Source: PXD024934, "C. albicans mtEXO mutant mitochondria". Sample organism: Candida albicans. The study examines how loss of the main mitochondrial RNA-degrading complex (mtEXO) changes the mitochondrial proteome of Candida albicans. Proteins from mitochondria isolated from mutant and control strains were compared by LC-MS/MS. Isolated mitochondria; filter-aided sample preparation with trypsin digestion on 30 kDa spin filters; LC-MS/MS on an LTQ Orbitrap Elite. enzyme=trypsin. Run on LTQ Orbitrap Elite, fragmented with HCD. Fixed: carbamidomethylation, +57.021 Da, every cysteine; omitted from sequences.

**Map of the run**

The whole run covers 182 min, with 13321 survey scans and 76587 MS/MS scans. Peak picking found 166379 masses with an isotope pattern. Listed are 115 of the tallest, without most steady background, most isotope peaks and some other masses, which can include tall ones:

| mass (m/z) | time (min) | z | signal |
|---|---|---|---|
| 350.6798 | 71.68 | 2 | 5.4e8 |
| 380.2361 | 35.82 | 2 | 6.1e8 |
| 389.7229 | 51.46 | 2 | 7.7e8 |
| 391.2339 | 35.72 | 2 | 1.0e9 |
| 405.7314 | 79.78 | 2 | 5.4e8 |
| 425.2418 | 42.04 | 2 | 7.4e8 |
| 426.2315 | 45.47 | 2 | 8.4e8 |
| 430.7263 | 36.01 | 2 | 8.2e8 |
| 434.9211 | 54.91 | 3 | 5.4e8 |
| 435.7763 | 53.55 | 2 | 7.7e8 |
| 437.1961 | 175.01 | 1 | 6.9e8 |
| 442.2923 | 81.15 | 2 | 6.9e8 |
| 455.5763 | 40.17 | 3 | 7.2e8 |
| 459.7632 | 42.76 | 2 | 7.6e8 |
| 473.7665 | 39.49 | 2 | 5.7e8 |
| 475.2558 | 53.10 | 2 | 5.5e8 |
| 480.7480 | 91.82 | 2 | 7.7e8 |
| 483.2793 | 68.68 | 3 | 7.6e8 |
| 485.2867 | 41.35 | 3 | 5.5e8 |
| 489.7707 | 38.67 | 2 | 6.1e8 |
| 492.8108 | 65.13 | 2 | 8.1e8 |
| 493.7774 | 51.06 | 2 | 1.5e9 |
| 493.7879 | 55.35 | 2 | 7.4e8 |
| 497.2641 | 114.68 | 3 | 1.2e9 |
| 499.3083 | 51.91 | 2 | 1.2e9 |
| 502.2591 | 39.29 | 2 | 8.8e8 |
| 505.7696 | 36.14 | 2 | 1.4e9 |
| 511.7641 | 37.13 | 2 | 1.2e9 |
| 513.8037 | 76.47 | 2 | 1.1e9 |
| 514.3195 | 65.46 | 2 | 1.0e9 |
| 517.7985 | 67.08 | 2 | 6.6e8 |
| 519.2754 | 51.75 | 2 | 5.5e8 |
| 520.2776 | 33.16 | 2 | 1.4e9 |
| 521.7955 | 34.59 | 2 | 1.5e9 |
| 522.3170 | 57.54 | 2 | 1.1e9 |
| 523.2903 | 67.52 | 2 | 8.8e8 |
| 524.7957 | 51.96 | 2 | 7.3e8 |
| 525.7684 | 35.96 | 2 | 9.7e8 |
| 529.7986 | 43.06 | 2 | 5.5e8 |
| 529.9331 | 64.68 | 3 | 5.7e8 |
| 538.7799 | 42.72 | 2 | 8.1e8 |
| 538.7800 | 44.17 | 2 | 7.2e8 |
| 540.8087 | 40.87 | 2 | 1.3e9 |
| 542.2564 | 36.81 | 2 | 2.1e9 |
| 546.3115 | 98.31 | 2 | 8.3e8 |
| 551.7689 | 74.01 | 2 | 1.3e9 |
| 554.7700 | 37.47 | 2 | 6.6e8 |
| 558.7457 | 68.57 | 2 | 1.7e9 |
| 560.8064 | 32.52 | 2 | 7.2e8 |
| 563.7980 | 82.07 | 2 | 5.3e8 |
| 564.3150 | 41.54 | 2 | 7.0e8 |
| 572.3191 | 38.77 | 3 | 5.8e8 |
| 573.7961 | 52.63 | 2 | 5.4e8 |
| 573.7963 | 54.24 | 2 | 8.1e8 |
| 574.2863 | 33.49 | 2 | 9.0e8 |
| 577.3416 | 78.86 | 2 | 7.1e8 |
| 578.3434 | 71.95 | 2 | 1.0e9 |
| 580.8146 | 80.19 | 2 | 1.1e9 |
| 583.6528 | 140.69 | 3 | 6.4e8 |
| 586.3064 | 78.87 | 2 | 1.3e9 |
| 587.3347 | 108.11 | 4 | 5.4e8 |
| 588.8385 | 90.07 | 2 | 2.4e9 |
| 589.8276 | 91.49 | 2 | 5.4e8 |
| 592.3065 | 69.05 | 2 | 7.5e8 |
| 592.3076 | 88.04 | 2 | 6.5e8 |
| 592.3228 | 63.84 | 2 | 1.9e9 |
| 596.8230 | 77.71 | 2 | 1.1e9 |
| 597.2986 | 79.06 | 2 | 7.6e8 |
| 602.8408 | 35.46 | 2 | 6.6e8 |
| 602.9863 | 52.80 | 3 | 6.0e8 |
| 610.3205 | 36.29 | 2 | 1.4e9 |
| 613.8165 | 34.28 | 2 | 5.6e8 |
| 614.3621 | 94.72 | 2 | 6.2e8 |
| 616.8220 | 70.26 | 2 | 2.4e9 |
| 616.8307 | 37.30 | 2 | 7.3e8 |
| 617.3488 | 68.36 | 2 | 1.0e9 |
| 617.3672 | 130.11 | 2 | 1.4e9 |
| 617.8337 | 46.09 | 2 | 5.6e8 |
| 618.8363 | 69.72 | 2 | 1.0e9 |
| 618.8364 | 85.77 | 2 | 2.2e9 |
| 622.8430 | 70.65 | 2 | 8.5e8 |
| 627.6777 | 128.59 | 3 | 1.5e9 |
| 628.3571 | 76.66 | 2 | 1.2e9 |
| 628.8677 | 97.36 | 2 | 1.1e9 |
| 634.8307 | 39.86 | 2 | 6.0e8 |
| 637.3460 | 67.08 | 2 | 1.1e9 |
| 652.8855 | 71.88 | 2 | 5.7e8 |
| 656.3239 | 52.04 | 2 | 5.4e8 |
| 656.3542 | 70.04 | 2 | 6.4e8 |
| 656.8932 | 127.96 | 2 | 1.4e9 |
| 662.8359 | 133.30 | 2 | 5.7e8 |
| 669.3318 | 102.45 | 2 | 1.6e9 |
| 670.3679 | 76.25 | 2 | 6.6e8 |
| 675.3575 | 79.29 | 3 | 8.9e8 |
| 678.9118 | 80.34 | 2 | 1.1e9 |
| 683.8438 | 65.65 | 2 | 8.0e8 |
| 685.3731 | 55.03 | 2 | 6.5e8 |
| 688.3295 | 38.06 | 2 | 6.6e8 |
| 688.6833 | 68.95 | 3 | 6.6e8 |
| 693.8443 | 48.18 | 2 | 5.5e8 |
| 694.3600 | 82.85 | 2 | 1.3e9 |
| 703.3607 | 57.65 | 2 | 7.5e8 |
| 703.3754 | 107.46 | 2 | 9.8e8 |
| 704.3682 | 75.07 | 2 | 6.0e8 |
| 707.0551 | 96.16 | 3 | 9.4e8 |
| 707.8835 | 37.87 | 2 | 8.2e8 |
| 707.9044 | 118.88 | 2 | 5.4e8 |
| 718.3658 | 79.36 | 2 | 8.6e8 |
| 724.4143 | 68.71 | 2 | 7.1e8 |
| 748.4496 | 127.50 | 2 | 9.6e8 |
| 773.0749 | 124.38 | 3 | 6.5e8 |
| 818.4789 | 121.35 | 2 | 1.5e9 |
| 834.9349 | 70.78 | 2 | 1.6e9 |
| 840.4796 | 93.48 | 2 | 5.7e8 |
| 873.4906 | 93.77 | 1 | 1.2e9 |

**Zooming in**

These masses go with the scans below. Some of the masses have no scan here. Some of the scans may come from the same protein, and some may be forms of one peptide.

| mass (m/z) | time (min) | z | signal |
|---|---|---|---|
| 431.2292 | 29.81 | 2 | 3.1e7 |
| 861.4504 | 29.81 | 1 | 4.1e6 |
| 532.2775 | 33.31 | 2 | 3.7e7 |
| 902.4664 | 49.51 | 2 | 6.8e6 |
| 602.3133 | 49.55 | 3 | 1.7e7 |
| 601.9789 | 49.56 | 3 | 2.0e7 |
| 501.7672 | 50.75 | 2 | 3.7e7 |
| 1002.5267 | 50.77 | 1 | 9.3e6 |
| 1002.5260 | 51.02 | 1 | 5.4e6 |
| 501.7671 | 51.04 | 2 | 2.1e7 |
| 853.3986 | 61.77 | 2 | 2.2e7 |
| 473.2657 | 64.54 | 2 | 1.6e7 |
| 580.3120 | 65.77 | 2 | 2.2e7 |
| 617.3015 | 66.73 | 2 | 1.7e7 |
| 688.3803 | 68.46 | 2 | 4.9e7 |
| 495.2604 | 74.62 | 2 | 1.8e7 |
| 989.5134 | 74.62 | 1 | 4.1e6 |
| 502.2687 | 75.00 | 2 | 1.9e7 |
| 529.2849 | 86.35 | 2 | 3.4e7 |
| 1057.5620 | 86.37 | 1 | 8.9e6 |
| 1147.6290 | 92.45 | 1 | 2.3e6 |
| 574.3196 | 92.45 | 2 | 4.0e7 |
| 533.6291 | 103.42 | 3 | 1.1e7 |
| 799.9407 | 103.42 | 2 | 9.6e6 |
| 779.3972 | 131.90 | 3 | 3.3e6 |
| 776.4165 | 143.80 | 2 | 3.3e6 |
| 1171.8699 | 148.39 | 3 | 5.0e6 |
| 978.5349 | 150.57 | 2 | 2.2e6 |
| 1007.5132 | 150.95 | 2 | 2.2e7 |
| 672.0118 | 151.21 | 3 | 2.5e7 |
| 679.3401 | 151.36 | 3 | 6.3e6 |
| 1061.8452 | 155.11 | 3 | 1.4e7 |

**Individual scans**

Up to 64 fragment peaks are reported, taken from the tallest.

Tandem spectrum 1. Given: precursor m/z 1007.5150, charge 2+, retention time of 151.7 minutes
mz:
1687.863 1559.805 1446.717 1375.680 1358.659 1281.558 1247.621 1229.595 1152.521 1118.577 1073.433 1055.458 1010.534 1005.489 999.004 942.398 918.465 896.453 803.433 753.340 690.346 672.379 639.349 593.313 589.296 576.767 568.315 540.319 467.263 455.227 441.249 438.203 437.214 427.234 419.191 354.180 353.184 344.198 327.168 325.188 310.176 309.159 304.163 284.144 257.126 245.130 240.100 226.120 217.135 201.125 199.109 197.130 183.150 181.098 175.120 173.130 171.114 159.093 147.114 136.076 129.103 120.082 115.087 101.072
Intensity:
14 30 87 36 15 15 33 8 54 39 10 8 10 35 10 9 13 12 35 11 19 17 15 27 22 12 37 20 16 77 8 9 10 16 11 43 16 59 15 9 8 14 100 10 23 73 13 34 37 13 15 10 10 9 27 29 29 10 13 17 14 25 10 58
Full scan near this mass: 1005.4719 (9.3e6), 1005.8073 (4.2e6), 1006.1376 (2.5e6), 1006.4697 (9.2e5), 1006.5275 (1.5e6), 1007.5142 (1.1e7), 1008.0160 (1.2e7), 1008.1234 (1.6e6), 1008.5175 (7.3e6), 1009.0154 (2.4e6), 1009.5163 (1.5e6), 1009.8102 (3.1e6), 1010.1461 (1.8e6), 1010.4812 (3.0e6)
Fragment matches: 101.072 (Imm-Q); 171.114 (a2); 173.130 (internal LS-CO); 175.120 (y1); 181.098 (b2-H2O); 199.109 (b2); 201.125 (internal LS); 226.120 (internal PQ); 257.126 (internal QQ); 304.163 (y2); 309.159 (b3-H2O); 327.168 (b3); 354.180 (internal PQQ); 419.191 (y3); 427.234 (a4); 437.214 (b4-H2O); 438.203 (b4-NH3); 441.249 (internal QQIA); 455.227 (b4); 467.263 (internal PQQI); 540.319 (a5); 568.315 (b5); 589.296 (y5); 639.349 (b6); 690.346 (y6); 803.433 (y7); 896.453 (b8); 918.465 (y8); 999.004 (parent-NH3++); 1005.489 (y9); 1118.577 (y10); 1247.621 (y11); 1358.659 (y12-NH3); 1375.680 (y12); 1446.717 (y13); 1559.805 (y14); 1687.863 (y15)
Best candidate: TPQQIAQELSDLTGLDER
Probability correct: 99%

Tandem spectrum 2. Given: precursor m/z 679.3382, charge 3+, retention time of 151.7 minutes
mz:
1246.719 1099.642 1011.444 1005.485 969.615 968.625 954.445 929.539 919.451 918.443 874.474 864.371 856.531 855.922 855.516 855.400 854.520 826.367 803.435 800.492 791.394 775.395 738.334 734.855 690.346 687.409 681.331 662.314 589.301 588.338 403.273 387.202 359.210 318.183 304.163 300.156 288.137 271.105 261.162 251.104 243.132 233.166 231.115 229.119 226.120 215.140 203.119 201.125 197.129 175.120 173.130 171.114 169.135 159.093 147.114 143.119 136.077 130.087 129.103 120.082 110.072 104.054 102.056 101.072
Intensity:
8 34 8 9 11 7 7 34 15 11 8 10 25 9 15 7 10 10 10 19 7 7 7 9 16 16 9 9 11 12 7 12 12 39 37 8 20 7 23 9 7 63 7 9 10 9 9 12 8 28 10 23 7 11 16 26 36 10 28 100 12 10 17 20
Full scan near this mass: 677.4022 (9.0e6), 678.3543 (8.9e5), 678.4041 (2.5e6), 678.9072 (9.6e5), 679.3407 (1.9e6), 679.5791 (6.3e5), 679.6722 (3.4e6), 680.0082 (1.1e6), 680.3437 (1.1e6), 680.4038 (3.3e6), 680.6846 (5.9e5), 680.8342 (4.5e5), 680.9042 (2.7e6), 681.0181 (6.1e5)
Compared with scan 1, this peptide measures about 21.98 Da heavier. The peaks in common include that scan's y1, y2, y5, y6, y7 and y9. Moved by the same mass: that scan's b8 to 918.443.
Fragment matches: 101.072 (Imm-Q); 102.056 (Imm-E); 171.114 (a2); 175.120 (y1); 304.163 (y2); 589.301 (y5); 690.346 (y6); 734.855 (y13++); 791.394 (y14++); 803.435 (y7); 918.443 (b8); 919.451 (y16++); 1005.485 (y9)
Best candidate: TPQQIAQELSDLTGLDER with a sodium ion in place of a proton (+21.982 Da); the site is not settled
Probability correct: 90%

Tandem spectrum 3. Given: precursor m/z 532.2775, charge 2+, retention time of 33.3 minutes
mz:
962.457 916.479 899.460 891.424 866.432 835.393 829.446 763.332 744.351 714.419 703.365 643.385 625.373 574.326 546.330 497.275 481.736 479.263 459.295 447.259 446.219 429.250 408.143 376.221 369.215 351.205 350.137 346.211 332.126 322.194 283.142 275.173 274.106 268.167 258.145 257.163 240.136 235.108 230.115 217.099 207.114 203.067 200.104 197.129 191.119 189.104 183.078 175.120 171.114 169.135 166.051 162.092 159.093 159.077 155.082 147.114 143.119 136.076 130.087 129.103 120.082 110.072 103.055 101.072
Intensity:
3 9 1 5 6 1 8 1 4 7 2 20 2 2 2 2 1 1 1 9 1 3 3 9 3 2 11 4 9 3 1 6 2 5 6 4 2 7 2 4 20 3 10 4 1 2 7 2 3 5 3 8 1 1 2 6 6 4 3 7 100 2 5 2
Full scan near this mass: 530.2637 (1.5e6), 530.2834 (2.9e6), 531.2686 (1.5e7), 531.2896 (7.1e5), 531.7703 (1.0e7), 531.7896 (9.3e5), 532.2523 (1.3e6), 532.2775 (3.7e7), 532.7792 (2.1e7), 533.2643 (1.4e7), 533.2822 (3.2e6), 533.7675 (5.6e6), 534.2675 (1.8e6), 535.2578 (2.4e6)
Fragment matches: 101.072 (Imm-Q); 120.082 (Imm-F); 129.103 (y1-H2O); 130.087 (y1-NH3); 143.119 (internal VA-CO); 147.114 (y1); 169.135 (internal PV-CO); 171.114 (internal VA); 197.129 (internal PV); 203.067 (internal SD); 207.114 (a2); 217.099 (b2-H2O); 230.115 (internal TQ); 235.108 (b2); 257.163 (y2-H2O); 258.145 (y2-NH3); 268.167 (internal APV); 274.106 (internal SDA); 275.173 (y2); 322.194 (y6++); 332.126 (b3-H2O); 350.137 (b3); 369.215 (internal PVAT); 376.221 (y3); 429.250 (y4-H2O); 447.259 (y4); 497.275 (internal PVATQ); 546.330 (y5); 625.373 (y6-H2O); 643.385 (y6); 714.419 (y7); 829.446 (y8); 899.460 (y9-NH3); 916.479 (y9)
Best candidate: FSDAPVATQK
Probability correct: 99%

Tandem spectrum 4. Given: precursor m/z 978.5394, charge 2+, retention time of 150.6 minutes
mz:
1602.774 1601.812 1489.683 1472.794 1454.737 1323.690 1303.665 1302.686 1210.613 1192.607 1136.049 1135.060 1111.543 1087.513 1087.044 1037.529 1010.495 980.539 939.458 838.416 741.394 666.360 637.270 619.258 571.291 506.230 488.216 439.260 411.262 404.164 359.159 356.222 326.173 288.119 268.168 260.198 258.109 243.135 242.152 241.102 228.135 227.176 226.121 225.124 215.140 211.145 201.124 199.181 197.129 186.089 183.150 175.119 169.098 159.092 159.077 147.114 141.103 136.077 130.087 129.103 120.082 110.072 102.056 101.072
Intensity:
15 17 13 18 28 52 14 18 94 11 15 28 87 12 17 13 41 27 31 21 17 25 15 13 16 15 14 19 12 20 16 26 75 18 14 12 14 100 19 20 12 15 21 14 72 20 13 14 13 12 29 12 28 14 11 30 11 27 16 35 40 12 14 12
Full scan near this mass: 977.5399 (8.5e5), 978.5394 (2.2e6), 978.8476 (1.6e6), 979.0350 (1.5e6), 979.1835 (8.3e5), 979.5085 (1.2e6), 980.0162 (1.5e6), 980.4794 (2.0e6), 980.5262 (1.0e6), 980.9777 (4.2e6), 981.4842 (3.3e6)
Fragment matches: 101.072 (Imm-Q); 102.056 (Imm-E); 129.103 (y1-H2O); 130.087 (y1-NH3); 147.114 (y1); 215.140 (a2); 225.124 (b2-H2O); 243.135 (b2); 260.198 (y2); 356.222 (b3); 1302.686 (y11); 1472.794 (y13)
Best candidate: LELQGIELDDITELNIK
Probability correct: 90%

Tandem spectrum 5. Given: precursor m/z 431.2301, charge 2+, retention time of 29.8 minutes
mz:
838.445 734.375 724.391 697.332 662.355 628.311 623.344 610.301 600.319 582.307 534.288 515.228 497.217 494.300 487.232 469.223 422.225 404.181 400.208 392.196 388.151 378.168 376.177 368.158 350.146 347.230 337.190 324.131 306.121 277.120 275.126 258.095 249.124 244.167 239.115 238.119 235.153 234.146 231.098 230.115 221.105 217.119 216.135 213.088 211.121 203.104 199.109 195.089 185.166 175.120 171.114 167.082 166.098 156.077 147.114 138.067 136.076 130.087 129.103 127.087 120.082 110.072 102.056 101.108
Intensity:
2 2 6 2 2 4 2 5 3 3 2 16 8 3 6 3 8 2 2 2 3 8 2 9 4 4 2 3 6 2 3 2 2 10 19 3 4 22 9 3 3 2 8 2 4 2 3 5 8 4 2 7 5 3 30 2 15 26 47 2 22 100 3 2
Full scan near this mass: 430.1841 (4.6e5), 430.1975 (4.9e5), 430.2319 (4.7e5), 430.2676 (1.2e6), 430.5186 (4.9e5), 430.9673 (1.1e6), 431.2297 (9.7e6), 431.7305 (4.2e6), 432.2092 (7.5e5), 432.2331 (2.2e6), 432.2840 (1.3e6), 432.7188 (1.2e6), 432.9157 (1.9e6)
Fragment matches: 101.108 (Imm-K); 102.056 (Imm-E); 110.072 (Imm-H); 120.082 (Imm-F); 129.103 (y1-H2O); 130.087 (y1-NH3); 147.114 (y1); 203.104 (internal TE-CO); 211.121 (a2); 213.088 (internal TE-H2O); 216.135 (y2-H2O); 217.119 (y2-NH3); 221.105 (b2-H2O); 231.098 (internal TE); 234.146 (y2); 239.115 (b2); 249.124 (internal EF-CO); 277.120 (internal EF); 347.230 (y3); 350.146 (b3-H2O); 368.158 (b3); 378.168 (internal TEF); 422.225 (parent-H2O++); 487.232 (a4); 494.300 (y4); 497.217 (b4-H2O); 515.228 (b4); 600.319 (a5); 610.301 (b5-H2O); 623.344 (y5); 628.311 (b5); 697.332 (b6-H2O); 724.391 (y6)
Best candidate: HTEFLSK
Probability correct: 99%

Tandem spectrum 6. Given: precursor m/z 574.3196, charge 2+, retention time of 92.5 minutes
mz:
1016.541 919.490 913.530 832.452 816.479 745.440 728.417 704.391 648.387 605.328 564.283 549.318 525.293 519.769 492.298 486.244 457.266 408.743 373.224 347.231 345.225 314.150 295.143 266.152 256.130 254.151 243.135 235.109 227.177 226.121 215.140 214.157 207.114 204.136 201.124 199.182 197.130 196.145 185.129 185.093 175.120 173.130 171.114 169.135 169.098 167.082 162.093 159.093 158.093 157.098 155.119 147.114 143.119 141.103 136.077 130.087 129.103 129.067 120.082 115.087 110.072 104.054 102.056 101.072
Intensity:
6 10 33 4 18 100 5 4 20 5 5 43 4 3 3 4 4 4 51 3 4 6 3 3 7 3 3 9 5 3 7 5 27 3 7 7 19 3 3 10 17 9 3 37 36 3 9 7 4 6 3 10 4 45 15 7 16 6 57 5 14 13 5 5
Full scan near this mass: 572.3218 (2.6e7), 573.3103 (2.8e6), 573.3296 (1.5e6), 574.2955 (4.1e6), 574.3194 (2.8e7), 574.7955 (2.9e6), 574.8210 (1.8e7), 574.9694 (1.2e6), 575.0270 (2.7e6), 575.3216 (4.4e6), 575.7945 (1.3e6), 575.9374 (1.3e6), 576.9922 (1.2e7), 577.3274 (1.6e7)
Fragment matches: 120.082 (Imm-F); 129.103 (internal VG-CO); 141.103 (internal PA-CO); 143.119 (internal GL-CO); 157.098 (internal VG); 158.093 (y1-NH3); 167.082 (internal SP-H2O); 169.098 (internal PA); 169.135 (internal PV-CO); 171.114 (internal GL); 175.120 (y1); 185.093 (internal SP); 197.130 (internal PV); 207.114 (a2); 235.109 (b2); 254.151 (internal PVG); 256.130 (internal SPA); 266.152 (internal PAP); 314.150 (b3-H2O); 345.225 (y3); 373.224 (y7++); 408.743 (y8++); 457.266 (y9++); 492.298 (y4); 549.318 (y5); 648.387 (y6); 728.417 (y7-NH3); 745.440 (y7); 816.479 (y8); 913.530 (y9)
Best candidate: FSPAPVGFGLR
Probability correct: 99%
Likely also present: MPSQVLWMR (2+, m/z 574.29): 605.328 (y4); 704.391 (y5); 832.452 (y6); 919.490 (y7); 1016.541 (y8)

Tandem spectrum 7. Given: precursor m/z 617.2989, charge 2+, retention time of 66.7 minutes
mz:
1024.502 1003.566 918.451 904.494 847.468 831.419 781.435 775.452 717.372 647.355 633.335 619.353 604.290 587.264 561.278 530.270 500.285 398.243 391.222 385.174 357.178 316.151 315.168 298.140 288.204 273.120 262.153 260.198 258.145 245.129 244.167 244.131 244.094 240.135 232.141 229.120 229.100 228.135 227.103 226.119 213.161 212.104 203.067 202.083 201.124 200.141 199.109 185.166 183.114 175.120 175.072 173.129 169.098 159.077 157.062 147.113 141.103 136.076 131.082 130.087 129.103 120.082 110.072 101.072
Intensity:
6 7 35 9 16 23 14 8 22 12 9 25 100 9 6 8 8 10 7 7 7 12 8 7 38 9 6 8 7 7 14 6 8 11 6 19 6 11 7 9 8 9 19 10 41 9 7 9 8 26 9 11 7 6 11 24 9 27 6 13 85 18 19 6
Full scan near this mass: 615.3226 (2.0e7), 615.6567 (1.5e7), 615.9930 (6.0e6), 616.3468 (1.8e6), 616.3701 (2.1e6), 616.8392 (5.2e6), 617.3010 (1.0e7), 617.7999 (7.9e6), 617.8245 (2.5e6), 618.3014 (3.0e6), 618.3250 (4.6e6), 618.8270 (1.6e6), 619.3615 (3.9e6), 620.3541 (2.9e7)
Fragment matches: 175.072 (a2); 175.120 (y1); 203.067 (b2); 245.129 (y2-NH3); 262.153 (y2); 298.140 (b3-H2O); 315.168 (internal LSN); 316.151 (b3); 385.174 (b4-H2O); 587.264 (y5-NH3); 604.290 (y5); 717.372 (y6); 831.419 (y7); 918.451 (y8)
Best candidate: SDLSNLPNMSR
Probability correct: 99%

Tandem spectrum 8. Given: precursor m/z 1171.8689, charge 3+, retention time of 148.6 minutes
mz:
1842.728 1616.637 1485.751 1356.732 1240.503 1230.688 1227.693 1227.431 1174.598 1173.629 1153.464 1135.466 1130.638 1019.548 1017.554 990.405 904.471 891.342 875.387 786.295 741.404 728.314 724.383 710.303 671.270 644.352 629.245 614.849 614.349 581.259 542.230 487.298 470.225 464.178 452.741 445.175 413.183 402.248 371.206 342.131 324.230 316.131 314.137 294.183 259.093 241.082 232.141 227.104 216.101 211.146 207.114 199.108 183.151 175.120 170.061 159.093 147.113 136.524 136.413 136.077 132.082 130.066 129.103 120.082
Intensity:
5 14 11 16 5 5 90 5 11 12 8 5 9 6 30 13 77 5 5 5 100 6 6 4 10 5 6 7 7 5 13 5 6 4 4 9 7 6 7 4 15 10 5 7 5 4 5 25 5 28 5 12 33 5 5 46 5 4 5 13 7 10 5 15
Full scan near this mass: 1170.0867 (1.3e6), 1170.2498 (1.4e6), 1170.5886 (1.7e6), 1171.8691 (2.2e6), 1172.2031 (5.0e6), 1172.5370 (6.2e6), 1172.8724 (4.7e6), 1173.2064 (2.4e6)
Fragment matches: 120.082 (Imm-F); 129.103 (a2); 136.077 (Imm-Y); 159.093 (Imm-W); 175.120 (y1); 183.151 (internal PI-CO); 199.108 (internal PT); 211.146 (internal PI); 227.104 (internal PE); 232.141 (y2); 241.082 (internal EE-H2O); 259.093 (internal EE); 314.137 (internal PTD); 316.131 (internal EW); 324.230 (internal PII); 342.131 (internal DPE); 371.206 (y7++); 402.248 (y4); 413.183 (internal PEW); 445.175 (internal EWE); 452.741 (y8++); 464.178 (internal SFND); 470.225 (b5); 487.298 (internal PIIY); 542.230 (internal PEWE); 581.259 (b6-H2O); 614.349 (y11++); 614.849 (y11++ isotope); 644.352 (y6); 671.270 (internal PEWEE); 710.303 (b7-H2O); 724.383 (y7-NH3); 728.314 (b7); 741.404 (y7); 875.387 (b8); 904.471 (y8); 990.405 (b9); 1017.554 (y9); 1130.638 (y10); 1135.466 (b10-H2O); 1153.464 (b10); 1227.693 (y11); 1240.503 (b11); 1356.732 (y12); 1616.637 (b14); 1842.728 (b16)
Best candidate: VGPTDEEFDYSFNDPEWEEPIIYPNQGLGR
Probability correct: 99%

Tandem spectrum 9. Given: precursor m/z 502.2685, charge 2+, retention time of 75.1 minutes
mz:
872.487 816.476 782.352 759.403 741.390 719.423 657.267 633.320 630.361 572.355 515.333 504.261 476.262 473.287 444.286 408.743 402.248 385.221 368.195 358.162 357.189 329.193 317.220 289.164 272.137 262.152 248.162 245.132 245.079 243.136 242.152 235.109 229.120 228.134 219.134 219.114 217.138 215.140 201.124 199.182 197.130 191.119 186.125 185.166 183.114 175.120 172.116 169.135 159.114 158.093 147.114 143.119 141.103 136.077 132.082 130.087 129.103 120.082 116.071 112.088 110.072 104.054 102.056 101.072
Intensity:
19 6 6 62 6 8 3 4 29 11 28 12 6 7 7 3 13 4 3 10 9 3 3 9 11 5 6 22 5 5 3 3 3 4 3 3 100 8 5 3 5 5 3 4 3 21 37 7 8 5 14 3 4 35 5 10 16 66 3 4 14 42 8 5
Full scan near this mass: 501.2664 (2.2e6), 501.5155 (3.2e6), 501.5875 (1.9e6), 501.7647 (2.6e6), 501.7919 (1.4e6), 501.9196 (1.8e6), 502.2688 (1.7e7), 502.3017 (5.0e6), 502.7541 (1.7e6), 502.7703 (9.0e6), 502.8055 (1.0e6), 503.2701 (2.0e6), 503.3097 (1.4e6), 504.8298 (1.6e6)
Fragment matches: 102.056 (Imm-E); 104.054 (Imm-M); 112.088 (Imm-R-NH3); 158.093 (y1-NH3); 175.120 (y1); 201.124 (internal DI-CO); 215.140 (internal LE-CO); 217.138 (a2); 228.134 (internal IN); 229.120 (internal DI); 243.136 (internal LE); 245.079 (internal ED); 245.132 (b2); 272.137 (y2-NH3); 289.164 (y2); 358.162 (internal LED); 385.221 (y3-NH3); 402.248 (y3); 515.333 (y4); 630.361 (y5); 741.390 (y6-H2O); 759.403 (y6); 872.487 (y7)
Best candidate: MLEDIINR
Probability correct: 99%

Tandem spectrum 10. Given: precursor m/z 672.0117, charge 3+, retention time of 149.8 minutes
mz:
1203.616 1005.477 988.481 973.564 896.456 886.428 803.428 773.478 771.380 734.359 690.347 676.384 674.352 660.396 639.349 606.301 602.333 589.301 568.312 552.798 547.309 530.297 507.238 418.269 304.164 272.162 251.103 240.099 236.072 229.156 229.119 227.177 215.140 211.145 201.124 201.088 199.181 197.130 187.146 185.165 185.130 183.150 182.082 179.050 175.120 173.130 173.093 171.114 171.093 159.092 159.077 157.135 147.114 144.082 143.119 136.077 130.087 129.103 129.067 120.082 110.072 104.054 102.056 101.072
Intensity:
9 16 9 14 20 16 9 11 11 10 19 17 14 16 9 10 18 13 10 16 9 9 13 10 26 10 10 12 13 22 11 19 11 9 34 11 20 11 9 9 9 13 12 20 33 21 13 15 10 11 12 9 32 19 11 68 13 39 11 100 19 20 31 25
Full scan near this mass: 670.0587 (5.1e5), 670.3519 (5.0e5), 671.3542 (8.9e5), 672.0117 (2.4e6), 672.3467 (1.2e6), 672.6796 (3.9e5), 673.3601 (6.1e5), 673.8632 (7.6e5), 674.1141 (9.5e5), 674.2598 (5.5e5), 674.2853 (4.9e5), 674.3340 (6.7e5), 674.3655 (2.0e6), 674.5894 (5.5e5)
The same neutral mass as scan 1, at another charge, but 2 min earlier. The peaks in common include that scan's b6, b8, y1, y2, y5, y6, y7 and y9.
Fragment matches: 101.072 (Imm-Q); 102.056 (Imm-E); 171.114 (a2); 175.120 (y1); 304.164 (y2); 568.312 (b5); 589.301 (y5); 639.349 (b6); 690.347 (y6); 803.428 (y7); 896.456 (b8); 988.481 (y9-NH3); 1005.477 (y9)
Best candidate: TPQQIAQELSDLTGLDER
Probability correct: 99%

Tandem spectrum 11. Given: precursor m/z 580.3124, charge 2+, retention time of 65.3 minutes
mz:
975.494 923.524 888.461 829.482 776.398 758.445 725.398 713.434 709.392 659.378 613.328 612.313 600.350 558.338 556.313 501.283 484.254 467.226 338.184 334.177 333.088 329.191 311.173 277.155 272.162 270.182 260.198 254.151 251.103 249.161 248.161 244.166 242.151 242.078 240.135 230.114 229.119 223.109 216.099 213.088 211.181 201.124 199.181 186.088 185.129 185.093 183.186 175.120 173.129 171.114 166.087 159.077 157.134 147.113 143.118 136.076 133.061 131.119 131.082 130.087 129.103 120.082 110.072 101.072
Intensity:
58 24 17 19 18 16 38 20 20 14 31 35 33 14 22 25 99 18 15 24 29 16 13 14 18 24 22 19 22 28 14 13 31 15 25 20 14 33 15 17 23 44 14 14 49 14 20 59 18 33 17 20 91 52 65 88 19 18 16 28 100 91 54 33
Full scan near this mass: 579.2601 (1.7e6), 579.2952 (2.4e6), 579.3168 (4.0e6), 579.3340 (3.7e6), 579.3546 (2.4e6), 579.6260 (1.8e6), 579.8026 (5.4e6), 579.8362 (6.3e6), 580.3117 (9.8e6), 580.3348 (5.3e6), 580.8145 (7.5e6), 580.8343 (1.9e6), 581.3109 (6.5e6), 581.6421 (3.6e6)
Fragment matches: 101.072 (Imm-Q); 136.076 (Imm-Y); 157.134 (a2); 175.120 (y1); 185.129 (b2); 244.166 (a3); 254.151 (b3-H2O); 272.162 (b3); 467.226 (y4-NH3); 484.254 (y4); 612.313 (y5); 725.398 (y6); 888.461 (y7); 975.494 (y8)
Best candidate: ALSYLQPPDR
Probability correct: 99%

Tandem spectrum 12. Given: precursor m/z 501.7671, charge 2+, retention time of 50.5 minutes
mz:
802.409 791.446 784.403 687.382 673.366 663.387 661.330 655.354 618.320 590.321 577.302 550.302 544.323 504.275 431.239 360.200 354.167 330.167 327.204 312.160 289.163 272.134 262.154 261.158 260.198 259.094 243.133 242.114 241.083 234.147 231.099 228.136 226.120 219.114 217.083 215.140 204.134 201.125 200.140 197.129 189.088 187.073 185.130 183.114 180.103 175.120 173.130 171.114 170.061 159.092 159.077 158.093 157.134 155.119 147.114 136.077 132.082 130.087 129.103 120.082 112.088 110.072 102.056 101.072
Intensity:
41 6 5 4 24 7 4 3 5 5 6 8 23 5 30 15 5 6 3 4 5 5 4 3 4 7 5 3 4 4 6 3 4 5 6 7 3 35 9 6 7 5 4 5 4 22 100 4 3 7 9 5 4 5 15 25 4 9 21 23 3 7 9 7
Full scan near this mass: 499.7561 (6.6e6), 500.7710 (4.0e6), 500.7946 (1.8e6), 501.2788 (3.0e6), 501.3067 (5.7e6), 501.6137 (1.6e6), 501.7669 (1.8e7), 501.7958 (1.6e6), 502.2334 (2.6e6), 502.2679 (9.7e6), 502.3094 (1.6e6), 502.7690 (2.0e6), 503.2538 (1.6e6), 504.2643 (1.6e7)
Fragment matches: 102.056 (Imm-E); 112.088 (Imm-R-NH3); 157.134 (internal LA-CO); 158.093 (y1-NH3); 173.130 (a2); 175.120 (y1); 183.114 (b2-H2O); 185.130 (internal LA); 201.125 (b2); 215.140 (internal LE-CO); 231.099 (internal EE-CO); 241.083 (internal EE-H2O); 243.133 (internal LE); 259.094 (internal EE); 272.134 (y2-NH3); 289.163 (y2); 312.160 (b3-H2O); 330.167 (b3); 360.200 (y3); 431.239 (y4); 544.323 (y5); 655.354 (y6-H2O); 673.366 (y6); 784.403 (y7-H2O); 802.409 (y7)
Best candidate: SLEELAANR
Probability correct: 99%

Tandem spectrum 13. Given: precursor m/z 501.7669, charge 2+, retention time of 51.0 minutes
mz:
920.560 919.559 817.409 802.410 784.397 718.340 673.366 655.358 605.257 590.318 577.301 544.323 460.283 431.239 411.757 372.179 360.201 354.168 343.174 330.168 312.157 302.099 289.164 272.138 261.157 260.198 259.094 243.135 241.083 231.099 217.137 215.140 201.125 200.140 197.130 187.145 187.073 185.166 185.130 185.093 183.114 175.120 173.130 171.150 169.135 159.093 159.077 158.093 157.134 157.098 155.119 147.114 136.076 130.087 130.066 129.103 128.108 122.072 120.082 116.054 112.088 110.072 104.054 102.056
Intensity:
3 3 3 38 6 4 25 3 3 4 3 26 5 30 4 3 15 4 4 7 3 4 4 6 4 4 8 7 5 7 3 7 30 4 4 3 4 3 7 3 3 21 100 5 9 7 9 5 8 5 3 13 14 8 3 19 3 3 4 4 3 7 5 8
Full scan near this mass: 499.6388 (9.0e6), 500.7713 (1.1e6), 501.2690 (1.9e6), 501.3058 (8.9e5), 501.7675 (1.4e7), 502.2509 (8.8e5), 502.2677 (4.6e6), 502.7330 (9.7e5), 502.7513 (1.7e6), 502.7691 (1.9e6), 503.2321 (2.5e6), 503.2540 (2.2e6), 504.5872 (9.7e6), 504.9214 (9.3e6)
Same precursor as scan 12. Shared peaks include scan 12's b3, y1, y2, y3, y4, y5, y6 and y7.
Fragment matches: 102.056 (Imm-E); 112.088 (Imm-R-NH3); 157.134 (internal LA-CO); 158.093 (y1-NH3); 173.130 (a2); 175.120 (y1); 183.114 (b2-H2O); 185.130 (internal LA); 201.125 (b2); 215.140 (internal LE-CO); 231.099 (internal EE-CO); 241.083 (internal EE-H2O); 243.135 (internal LE); 259.094 (internal EE); 272.138 (y2-NH3); 289.164 (y2); 312.157 (b3-H2O); 330.168 (b3); 343.174 (y3-NH3); 354.168 (internal LEE-H2O); 360.201 (y3); 372.179 (internal LEE); 431.239 (y4); 544.323 (y5); 655.358 (y6-H2O); 673.366 (y6); 784.397 (y7-H2O); 802.410 (y7)
Best candidate: SLEELAANR
Probability correct: 99%

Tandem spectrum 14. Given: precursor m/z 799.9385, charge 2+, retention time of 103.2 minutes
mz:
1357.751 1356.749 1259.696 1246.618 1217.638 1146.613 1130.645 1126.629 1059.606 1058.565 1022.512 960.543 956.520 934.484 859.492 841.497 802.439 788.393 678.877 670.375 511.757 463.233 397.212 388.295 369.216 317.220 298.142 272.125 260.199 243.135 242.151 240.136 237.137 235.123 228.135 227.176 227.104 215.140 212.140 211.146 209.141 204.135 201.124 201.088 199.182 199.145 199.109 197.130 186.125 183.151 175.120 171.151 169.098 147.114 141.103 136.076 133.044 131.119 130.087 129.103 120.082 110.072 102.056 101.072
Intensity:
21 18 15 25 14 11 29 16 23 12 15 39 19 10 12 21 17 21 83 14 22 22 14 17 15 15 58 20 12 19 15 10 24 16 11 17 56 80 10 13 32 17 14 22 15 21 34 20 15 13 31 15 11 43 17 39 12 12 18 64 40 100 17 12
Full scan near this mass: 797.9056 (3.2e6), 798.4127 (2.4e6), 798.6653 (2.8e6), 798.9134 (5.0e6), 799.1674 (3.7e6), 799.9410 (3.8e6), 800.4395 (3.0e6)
Fragment matches: 102.056 (a1); 129.103 (y1-H2O); 130.087 (y1-NH3); 147.114 (y1); 215.140 (a2); 243.135 (b2); 260.199 (y2); 298.142 (internal PEA); 388.295 (y3); 397.212 (internal PEAV); 678.877 (y12++); 859.492 (y7); 960.543 (y8); 1059.606 (y9); 1130.645 (y10); 1259.696 (y11); 1356.749 (y12); 1357.751 (y12 isotope)
Best candidate: ELPEAVTNLEDKLK
Probability correct: 99%

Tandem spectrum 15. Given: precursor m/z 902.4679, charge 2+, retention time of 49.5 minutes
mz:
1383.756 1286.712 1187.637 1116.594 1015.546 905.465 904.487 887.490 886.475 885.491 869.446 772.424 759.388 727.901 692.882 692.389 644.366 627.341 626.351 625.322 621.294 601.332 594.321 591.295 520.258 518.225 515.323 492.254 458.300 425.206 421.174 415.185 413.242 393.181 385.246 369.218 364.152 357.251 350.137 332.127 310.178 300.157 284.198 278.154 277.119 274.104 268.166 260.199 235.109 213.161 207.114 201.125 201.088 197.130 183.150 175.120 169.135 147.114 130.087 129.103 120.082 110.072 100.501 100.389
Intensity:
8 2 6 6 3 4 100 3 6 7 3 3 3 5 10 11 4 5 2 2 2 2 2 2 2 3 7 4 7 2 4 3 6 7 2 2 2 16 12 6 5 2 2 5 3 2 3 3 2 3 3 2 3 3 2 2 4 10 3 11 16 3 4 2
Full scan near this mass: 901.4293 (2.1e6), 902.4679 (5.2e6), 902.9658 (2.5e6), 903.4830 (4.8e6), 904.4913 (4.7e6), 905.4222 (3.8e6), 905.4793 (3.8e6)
Compared with scan 3, the neutral mass is about 740.38 Da heavier. Recurring here: scan 3's b2, b3 and y1. Shifted by that mass: that scan's y2 to 1015.546 (y9 here), y3 to 1116.594 (y10 here), y4 to 1187.637 (y11 here), y5 to 1286.712 (y12 here), y6 to 1383.756 (y13 here).
Fragment matches: 120.082 (Imm-F); 129.103 (y1-H2O); 130.087 (y1-NH3); 147.114 (y1); 207.114 (a2); 235.109 (b2); 260.199 (y2); 268.166 (internal APV); 274.104 (internal SDA); 332.127 (b3-H2O); 350.137 (b3); 369.218 (internal PVAT); 393.181 (a4); 421.174 (b4); 515.323 (y5); 518.225 (b5); 594.321 (y11++); 626.351 (y6-H2O); 627.341 (y6-NH3); 644.366 (y6); 727.901 (y14++); 759.388 (y7); 887.490 (y8); 1015.546 (y9); 1116.594 (y10); 1187.637 (y11); 1286.712 (y12); 1383.756 (y13)
Best candidate: FSDAPVATQKDEPTGIK
Probability correct: 99%

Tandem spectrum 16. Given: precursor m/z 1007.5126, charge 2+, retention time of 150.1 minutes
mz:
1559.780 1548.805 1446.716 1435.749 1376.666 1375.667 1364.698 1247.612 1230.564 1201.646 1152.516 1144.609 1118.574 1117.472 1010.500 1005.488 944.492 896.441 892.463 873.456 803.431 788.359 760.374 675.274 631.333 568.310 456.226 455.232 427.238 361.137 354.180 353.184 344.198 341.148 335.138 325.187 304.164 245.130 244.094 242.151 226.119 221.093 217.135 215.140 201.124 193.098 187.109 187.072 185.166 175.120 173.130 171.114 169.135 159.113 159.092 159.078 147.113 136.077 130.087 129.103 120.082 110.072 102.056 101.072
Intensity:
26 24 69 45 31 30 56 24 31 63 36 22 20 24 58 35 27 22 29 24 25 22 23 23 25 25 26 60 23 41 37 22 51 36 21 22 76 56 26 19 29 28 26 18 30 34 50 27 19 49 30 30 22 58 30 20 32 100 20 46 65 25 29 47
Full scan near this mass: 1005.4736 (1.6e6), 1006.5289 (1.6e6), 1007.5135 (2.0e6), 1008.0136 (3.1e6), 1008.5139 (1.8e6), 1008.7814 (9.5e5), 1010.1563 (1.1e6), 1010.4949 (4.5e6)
Same neutral mass as scan 10, in a different charge state and at about the same time. The peaks in common include that scan's b5, b8, y1, y2, y7 and y9.
Fragment matches: 101.072 (Imm-Q); 102.056 (Imm-E); 171.114 (a2); 175.120 (y1); 304.164 (y2); 354.180 (internal PQQ); 455.232 (b4); 568.310 (b5); 803.431 (y7); 896.441 (b8); 1005.488 (y9); 1118.574 (y10); 1247.612 (y11); 1375.667 (y12); 1376.666 (y12 isotope); 1446.716 (y13); 1559.780 (y14)
Best candidate: TPQQIAQELSDLTGLDER
Probability correct: 99%

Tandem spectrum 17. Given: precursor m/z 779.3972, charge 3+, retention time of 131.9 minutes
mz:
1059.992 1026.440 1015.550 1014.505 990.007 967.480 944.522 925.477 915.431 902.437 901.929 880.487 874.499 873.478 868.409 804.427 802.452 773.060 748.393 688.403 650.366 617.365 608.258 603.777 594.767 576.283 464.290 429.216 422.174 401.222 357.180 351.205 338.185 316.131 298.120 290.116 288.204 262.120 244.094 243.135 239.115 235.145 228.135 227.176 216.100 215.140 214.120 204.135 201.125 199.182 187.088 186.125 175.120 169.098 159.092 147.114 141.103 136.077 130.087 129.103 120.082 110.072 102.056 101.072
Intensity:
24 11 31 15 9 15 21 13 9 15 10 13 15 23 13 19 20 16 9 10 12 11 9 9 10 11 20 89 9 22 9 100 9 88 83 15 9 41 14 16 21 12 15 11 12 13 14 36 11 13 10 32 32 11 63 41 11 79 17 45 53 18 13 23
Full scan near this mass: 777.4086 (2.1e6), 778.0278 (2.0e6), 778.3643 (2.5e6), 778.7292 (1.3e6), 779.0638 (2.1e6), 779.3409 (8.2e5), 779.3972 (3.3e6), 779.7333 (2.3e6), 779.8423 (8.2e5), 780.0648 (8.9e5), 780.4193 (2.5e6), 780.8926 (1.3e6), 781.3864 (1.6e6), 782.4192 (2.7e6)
Fragment matches: 102.056 (Imm-E); 129.103 (y1-H2O); 130.087 (y1-NH3); 136.077 (Imm-Y); 147.114 (y1); 868.409 (y7); 915.431 (b9); 967.480 (y8); 1014.505 (b10)
Best candidate: LGDDKAPMSVIELVDSNYEIK
Probability correct: 90%
Runners-up: NEENNKPIGSRYDGQIAVFGK (10%)

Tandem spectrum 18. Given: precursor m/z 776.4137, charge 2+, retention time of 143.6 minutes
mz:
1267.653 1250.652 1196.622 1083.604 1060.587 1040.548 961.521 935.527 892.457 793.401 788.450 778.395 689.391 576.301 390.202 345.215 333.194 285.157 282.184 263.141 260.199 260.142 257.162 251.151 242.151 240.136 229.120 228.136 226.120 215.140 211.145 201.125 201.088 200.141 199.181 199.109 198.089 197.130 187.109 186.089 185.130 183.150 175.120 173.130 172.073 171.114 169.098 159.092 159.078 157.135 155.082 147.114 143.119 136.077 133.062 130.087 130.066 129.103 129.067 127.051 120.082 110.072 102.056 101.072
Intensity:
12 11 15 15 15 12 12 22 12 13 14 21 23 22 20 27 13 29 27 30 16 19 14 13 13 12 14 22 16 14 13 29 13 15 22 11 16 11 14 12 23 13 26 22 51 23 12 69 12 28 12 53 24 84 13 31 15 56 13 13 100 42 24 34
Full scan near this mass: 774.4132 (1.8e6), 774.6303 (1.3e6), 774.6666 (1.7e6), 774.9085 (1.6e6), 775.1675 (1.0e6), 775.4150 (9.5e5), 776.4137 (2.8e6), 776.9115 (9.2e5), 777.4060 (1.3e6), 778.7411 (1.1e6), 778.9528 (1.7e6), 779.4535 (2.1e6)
Fragment matches: 120.082 (Imm-F); 129.103 (y1-H2O); 130.087 (y1-NH3); 147.114 (y1); 172.073 (b2); 228.136 (internal VAG); 257.162 (a3); 285.157 (b3); 390.202 (y4); 576.301 (y6); 689.391 (y7); 788.450 (y8); 935.527 (y9); 1196.622 (y11); 1250.652 (y12-NH3); 1267.653 (y12)
Best candidate: GNIANFFVLSVAGDK
Probability correct: 99%

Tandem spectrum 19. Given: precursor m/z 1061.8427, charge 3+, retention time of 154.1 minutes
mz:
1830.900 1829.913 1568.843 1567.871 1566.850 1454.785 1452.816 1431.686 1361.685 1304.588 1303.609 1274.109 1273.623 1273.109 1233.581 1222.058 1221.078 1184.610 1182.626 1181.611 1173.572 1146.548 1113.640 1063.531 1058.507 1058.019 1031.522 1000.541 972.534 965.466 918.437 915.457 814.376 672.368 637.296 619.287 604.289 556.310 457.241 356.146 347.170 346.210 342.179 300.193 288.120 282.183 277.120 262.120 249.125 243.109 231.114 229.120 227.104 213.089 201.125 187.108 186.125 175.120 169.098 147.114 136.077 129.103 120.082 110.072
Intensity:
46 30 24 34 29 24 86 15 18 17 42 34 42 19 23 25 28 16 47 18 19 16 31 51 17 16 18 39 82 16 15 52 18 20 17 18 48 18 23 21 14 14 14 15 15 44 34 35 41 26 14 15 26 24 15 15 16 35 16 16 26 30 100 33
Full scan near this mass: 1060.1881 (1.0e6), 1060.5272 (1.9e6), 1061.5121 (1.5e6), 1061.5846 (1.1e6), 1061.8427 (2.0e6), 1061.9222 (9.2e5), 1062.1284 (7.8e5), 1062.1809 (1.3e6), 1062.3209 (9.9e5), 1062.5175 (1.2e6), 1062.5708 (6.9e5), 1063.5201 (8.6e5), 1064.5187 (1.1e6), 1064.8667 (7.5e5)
Fragment matches: 120.082 (Imm-F); 175.120 (y1); 249.125 (a2); 277.120 (b2); 288.120 (internal ETG); 356.146 (internal PEE); 604.289 (y5); 619.287 (b5-H2O); 637.296 (b5); 814.376 (y7-NH3); 915.457 (y16++); 918.437 (y8); 1031.522 (y9); 1058.019 (y19++); 1146.548 (y10); 1233.581 (y11); 1273.109 (y23++); 1361.685 (y12); 1829.913 (y16)
Best candidate: EFFNVAEETGEVPEEIKSDLSNLPNMSR isolated at M+2
Probability correct: 90%

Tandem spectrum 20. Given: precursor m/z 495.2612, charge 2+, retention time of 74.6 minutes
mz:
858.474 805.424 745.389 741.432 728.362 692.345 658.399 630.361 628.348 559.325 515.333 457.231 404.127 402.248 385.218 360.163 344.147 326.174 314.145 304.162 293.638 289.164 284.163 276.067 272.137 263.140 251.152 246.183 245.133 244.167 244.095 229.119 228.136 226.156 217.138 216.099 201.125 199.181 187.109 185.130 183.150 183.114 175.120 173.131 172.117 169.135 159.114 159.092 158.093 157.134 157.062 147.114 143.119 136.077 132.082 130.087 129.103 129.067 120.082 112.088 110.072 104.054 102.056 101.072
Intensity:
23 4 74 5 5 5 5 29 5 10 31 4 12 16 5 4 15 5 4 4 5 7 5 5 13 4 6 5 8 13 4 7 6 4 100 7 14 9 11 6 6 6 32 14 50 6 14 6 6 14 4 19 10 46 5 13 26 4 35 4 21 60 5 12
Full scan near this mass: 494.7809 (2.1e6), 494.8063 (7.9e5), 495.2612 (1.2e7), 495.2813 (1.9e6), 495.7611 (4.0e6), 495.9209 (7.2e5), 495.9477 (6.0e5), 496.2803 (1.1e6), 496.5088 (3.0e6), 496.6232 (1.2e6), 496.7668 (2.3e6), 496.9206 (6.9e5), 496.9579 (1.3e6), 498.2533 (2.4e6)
Fragment matches: 104.054 (Imm-M); 112.088 (Imm-R-NH3); 158.093 (y1-NH3); 175.120 (y1); 201.125 (internal LD-CO); 217.138 (a2); 228.136 (internal IN); 229.119 (internal LD); 245.133 (b2); 272.137 (y2-NH3); 289.164 (y2); 344.147 (internal LDD); 360.163 (b3); 385.218 (y3-NH3); 402.248 (y3); 457.231 (internal LDDI); 515.333 (y4); 630.361 (y5); 728.362 (y6-NH3); 745.389 (y6); 858.474 (y7)
Best candidate: MLDDIINR
Probability correct: 99%

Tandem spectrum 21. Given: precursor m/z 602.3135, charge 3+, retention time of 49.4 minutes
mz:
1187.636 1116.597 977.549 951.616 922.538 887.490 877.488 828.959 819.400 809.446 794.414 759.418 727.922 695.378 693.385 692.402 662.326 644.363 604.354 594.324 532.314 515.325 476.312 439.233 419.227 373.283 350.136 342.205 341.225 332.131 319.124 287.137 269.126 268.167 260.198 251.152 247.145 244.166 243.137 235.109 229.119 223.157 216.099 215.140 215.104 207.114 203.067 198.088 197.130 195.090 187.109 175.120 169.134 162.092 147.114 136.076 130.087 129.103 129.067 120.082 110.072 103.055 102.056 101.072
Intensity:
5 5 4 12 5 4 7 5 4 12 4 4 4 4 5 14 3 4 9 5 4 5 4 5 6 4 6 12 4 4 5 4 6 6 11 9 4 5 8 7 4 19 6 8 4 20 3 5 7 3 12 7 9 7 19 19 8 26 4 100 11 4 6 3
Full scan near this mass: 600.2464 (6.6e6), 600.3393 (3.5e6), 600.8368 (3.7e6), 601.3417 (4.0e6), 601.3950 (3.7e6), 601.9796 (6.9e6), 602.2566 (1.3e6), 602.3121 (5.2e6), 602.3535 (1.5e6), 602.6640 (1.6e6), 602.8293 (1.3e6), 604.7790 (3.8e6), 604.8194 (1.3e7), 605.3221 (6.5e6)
Fragment matches: 101.072 (Imm-Q); 102.056 (Imm-E); 120.082 (Imm-F); 129.103 (y1-H2O); 130.087 (y1-NH3); 147.114 (y1); 207.114 (a2); 235.109 (b2); 260.198 (y2); 268.167 (internal APV); 350.136 (b3); 515.325 (y5); 594.324 (y11++); 644.363 (y6); 887.490 (y8); 1116.597 (y10); 1187.636 (y11)
Best candidate: FSDAPVATQKDEPTGIK isolated at M+1
Probability correct: 99%

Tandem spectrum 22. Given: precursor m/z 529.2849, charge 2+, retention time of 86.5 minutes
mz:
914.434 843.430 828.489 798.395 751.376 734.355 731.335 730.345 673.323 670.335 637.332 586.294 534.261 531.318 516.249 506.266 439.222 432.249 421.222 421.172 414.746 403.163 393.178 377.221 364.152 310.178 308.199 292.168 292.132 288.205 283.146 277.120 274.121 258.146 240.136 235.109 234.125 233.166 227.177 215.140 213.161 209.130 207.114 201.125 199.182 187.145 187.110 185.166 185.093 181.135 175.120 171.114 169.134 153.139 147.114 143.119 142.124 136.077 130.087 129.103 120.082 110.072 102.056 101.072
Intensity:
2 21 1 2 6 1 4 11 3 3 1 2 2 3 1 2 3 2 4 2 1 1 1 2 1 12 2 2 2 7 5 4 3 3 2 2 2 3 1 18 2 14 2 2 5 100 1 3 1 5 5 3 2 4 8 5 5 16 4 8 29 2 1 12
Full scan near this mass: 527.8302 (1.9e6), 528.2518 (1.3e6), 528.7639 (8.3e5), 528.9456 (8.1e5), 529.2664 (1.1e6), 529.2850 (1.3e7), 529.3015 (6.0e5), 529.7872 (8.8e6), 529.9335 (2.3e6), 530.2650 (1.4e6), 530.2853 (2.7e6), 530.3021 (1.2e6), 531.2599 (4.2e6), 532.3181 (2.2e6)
Fragment matches: 102.056 (Imm-E); 120.082 (Imm-F); 129.103 (y1-H2O); 130.087 (y1-NH3); 136.077 (Imm-Y); 143.119 (internal LG-CO); 147.114 (y1); 171.114 (internal LG); 187.145 (a2); 199.182 (internal IL-CO); 207.114 (internal SF-CO); 215.140 (b2); 227.177 (internal IL); 235.109 (internal SF); 240.136 (internal LGS-H2O); 258.146 (internal LGS); 274.121 (internal GSF-H2O); 277.120 (internal FE); 292.132 (internal GSF); 292.168 (y2-H2O); 310.178 (y2); 364.152 (internal SFE); 421.172 (internal GSFE); 439.222 (y3); 586.294 (y4); 673.323 (y5); 730.345 (y6); 843.430 (y7)
Best candidate: TILGSFEYK
Probability correct: 99%

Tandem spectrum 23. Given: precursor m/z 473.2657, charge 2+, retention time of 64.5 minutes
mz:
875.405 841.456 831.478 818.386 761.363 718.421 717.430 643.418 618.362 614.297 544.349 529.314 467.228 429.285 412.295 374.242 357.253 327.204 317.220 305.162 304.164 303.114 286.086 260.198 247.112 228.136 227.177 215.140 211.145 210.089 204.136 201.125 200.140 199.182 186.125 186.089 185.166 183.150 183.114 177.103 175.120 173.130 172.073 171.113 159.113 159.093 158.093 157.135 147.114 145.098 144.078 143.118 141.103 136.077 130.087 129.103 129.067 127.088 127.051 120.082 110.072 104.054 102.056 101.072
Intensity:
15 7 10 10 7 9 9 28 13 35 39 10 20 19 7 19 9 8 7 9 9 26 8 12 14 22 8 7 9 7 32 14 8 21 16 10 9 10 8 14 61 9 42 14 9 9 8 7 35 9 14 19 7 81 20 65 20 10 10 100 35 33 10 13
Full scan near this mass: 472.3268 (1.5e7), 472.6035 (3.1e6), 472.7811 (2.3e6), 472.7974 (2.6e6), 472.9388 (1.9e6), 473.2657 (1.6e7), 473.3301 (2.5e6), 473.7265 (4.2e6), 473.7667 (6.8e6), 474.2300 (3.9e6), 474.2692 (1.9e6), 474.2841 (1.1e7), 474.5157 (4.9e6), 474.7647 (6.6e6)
Fragment matches: 104.054 (Imm-M); 129.103 (y1-H2O); 130.087 (y1-NH3); 144.078 (a2); 147.114 (y1); 172.073 (b2); 186.125 (y2-H2O); 204.136 (y2); 228.136 (internal GLG); 286.086 (b3-NH3); 303.114 (b3); 317.220 (y3); 327.204 (internal VGLG); 374.242 (y4); 544.349 (y6); 643.418 (y7); 831.478 (y9)
Best candidate: NGMVGLGIGK
Probability correct: 99%
Likely also present: AGGFFYER (2+, m/z 473.73): 129.067 (b2); 175.120 (y1); 186.089 (b3); 304.164 (y2); 467.228 (y3); 614.297 (y4); 761.363 (y5); 818.386 (y6); 875.405 (y7)

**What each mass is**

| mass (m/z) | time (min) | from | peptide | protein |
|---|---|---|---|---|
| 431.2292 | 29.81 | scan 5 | HTEFLSK | Small ribosomal subunit protein uS5m (A0A1D8PEV9) |
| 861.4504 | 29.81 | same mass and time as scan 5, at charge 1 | HTEFLSK | Small ribosomal subunit protein uS5m (A0A1D8PEV9) |
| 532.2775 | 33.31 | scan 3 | FSDAPVATQK | Small ribosomal subunit protein uS5m (A0A1D8PEV9) |
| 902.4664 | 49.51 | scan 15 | FSDAPVATQKDEPTGIK | Small ribosomal subunit protein uS5m (A0A1D8PEV9) |
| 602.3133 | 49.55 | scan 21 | FSDAPVATQKDEPTGIK isolated at M+1 | Small ribosomal subunit protein uS5m (A0A1D8PEV9) |
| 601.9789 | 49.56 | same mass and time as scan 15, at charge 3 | FSDAPVATQKDEPTGIK | Small ribosomal subunit protein uS5m (A0A1D8PEV9) |
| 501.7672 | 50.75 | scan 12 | SLEELAANR | Small ribosomal subunit protein uS5m (A0A1D8PEV9) |
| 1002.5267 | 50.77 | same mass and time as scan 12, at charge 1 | SLEELAANR | Small ribosomal subunit protein uS5m (A0A1D8PEV9) |
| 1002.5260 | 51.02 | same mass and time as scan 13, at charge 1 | SLEELAANR | Small ribosomal subunit protein uS5m (A0A1D8PEV9) |
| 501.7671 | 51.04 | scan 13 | SLEELAANR | Small ribosomal subunit protein uS5m (A0A1D8PEV9) |
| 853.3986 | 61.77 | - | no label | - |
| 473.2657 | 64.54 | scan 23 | NGMVGLGIGK | Small ribosomal subunit protein uS5m (A0A1D8PEV9) |
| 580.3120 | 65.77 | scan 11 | ALSYLQPPDR | MRPL8 |
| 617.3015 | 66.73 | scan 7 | SDLSNLPNMSR | MRPL8 |
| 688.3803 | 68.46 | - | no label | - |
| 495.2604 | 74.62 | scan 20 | MLDDIINR | a variant or close relative of MRPL8 |
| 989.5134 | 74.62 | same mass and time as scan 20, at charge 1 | MLDDIINR | a variant or close relative of MRPL8 |
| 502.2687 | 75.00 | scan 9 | MLEDIINR | MRPL8 |
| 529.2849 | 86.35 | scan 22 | TILGSFEYK | Small ribosomal subunit protein uS5m (A0A1D8PEV9) |
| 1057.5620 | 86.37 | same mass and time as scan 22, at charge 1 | TILGSFEYK | Small ribosomal subunit protein uS5m (A0A1D8PEV9) |
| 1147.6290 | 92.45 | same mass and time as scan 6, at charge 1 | FSPAPVGFGLR | Small ribosomal subunit protein uS5m (A0A1D8PEV9) |
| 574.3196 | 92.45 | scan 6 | FSPAPVGFGLR | Small ribosomal subunit protein uS5m (A0A1D8PEV9) |
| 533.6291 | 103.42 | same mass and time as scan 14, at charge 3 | ELPEAVTNLEDKLK | MRPL8 |
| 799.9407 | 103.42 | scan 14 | ELPEAVTNLEDKLK | MRPL8 |
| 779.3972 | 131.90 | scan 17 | LGDDKAPMSVIELVDSNYEIK | MRPL8 |
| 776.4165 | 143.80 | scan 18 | GNIANFFVLSVAGDK | Small ribosomal subunit protein uS5m (A0A1D8PEV9) |
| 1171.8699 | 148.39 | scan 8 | VGPTDEEFDYSFNDPEWEEPIIYPNQGLGR | Small ribosomal subunit protein uS5m (A0A1D8PEV9) |
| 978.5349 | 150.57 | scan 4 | LELQGIELDDITELNIK | MRPL8 |
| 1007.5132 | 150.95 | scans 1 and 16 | TPQQIAQELSDLTGLDER | Small ribosomal subunit protein uS5m (A0A1D8PEV9) |
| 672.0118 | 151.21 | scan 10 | TPQQIAQELSDLTGLDER | Small ribosomal subunit protein uS5m (A0A1D8PEV9) |
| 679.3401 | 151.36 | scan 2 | TPQQIAQELSDLTGLDER, carrying a sodium ion in place of a proton (+21.982 Da) at an undetermined site | Small ribosomal subunit protein uS5m (A0A1D8PEV9) |
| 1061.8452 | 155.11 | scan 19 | EFFNVAEETGEVPEEIKSDLSNLPNMSR isolated at M+2 | MRPL8 |

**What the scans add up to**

- Scans 1, 2, 3, 5, 6, 8, 10, 12, 13, 15, 16, 18, 21, 22 and 23: 10 peptides of Small ribosomal subunit protein uS5m (CAALFM_C110470WA, A0A1D8PEV9). These scans cover residues 43-49, 85-114, 135-169, 191-215, 245-253, 261-271 and 314-322 of its 336 residues.
- Scans 4, 7, 9, 11, 14, 17, 19 and 20: 8 peptides of Mitochondrial 54S ribosomal protein YmL8 (MRPL8, Q59RQ4) or of its close relatives.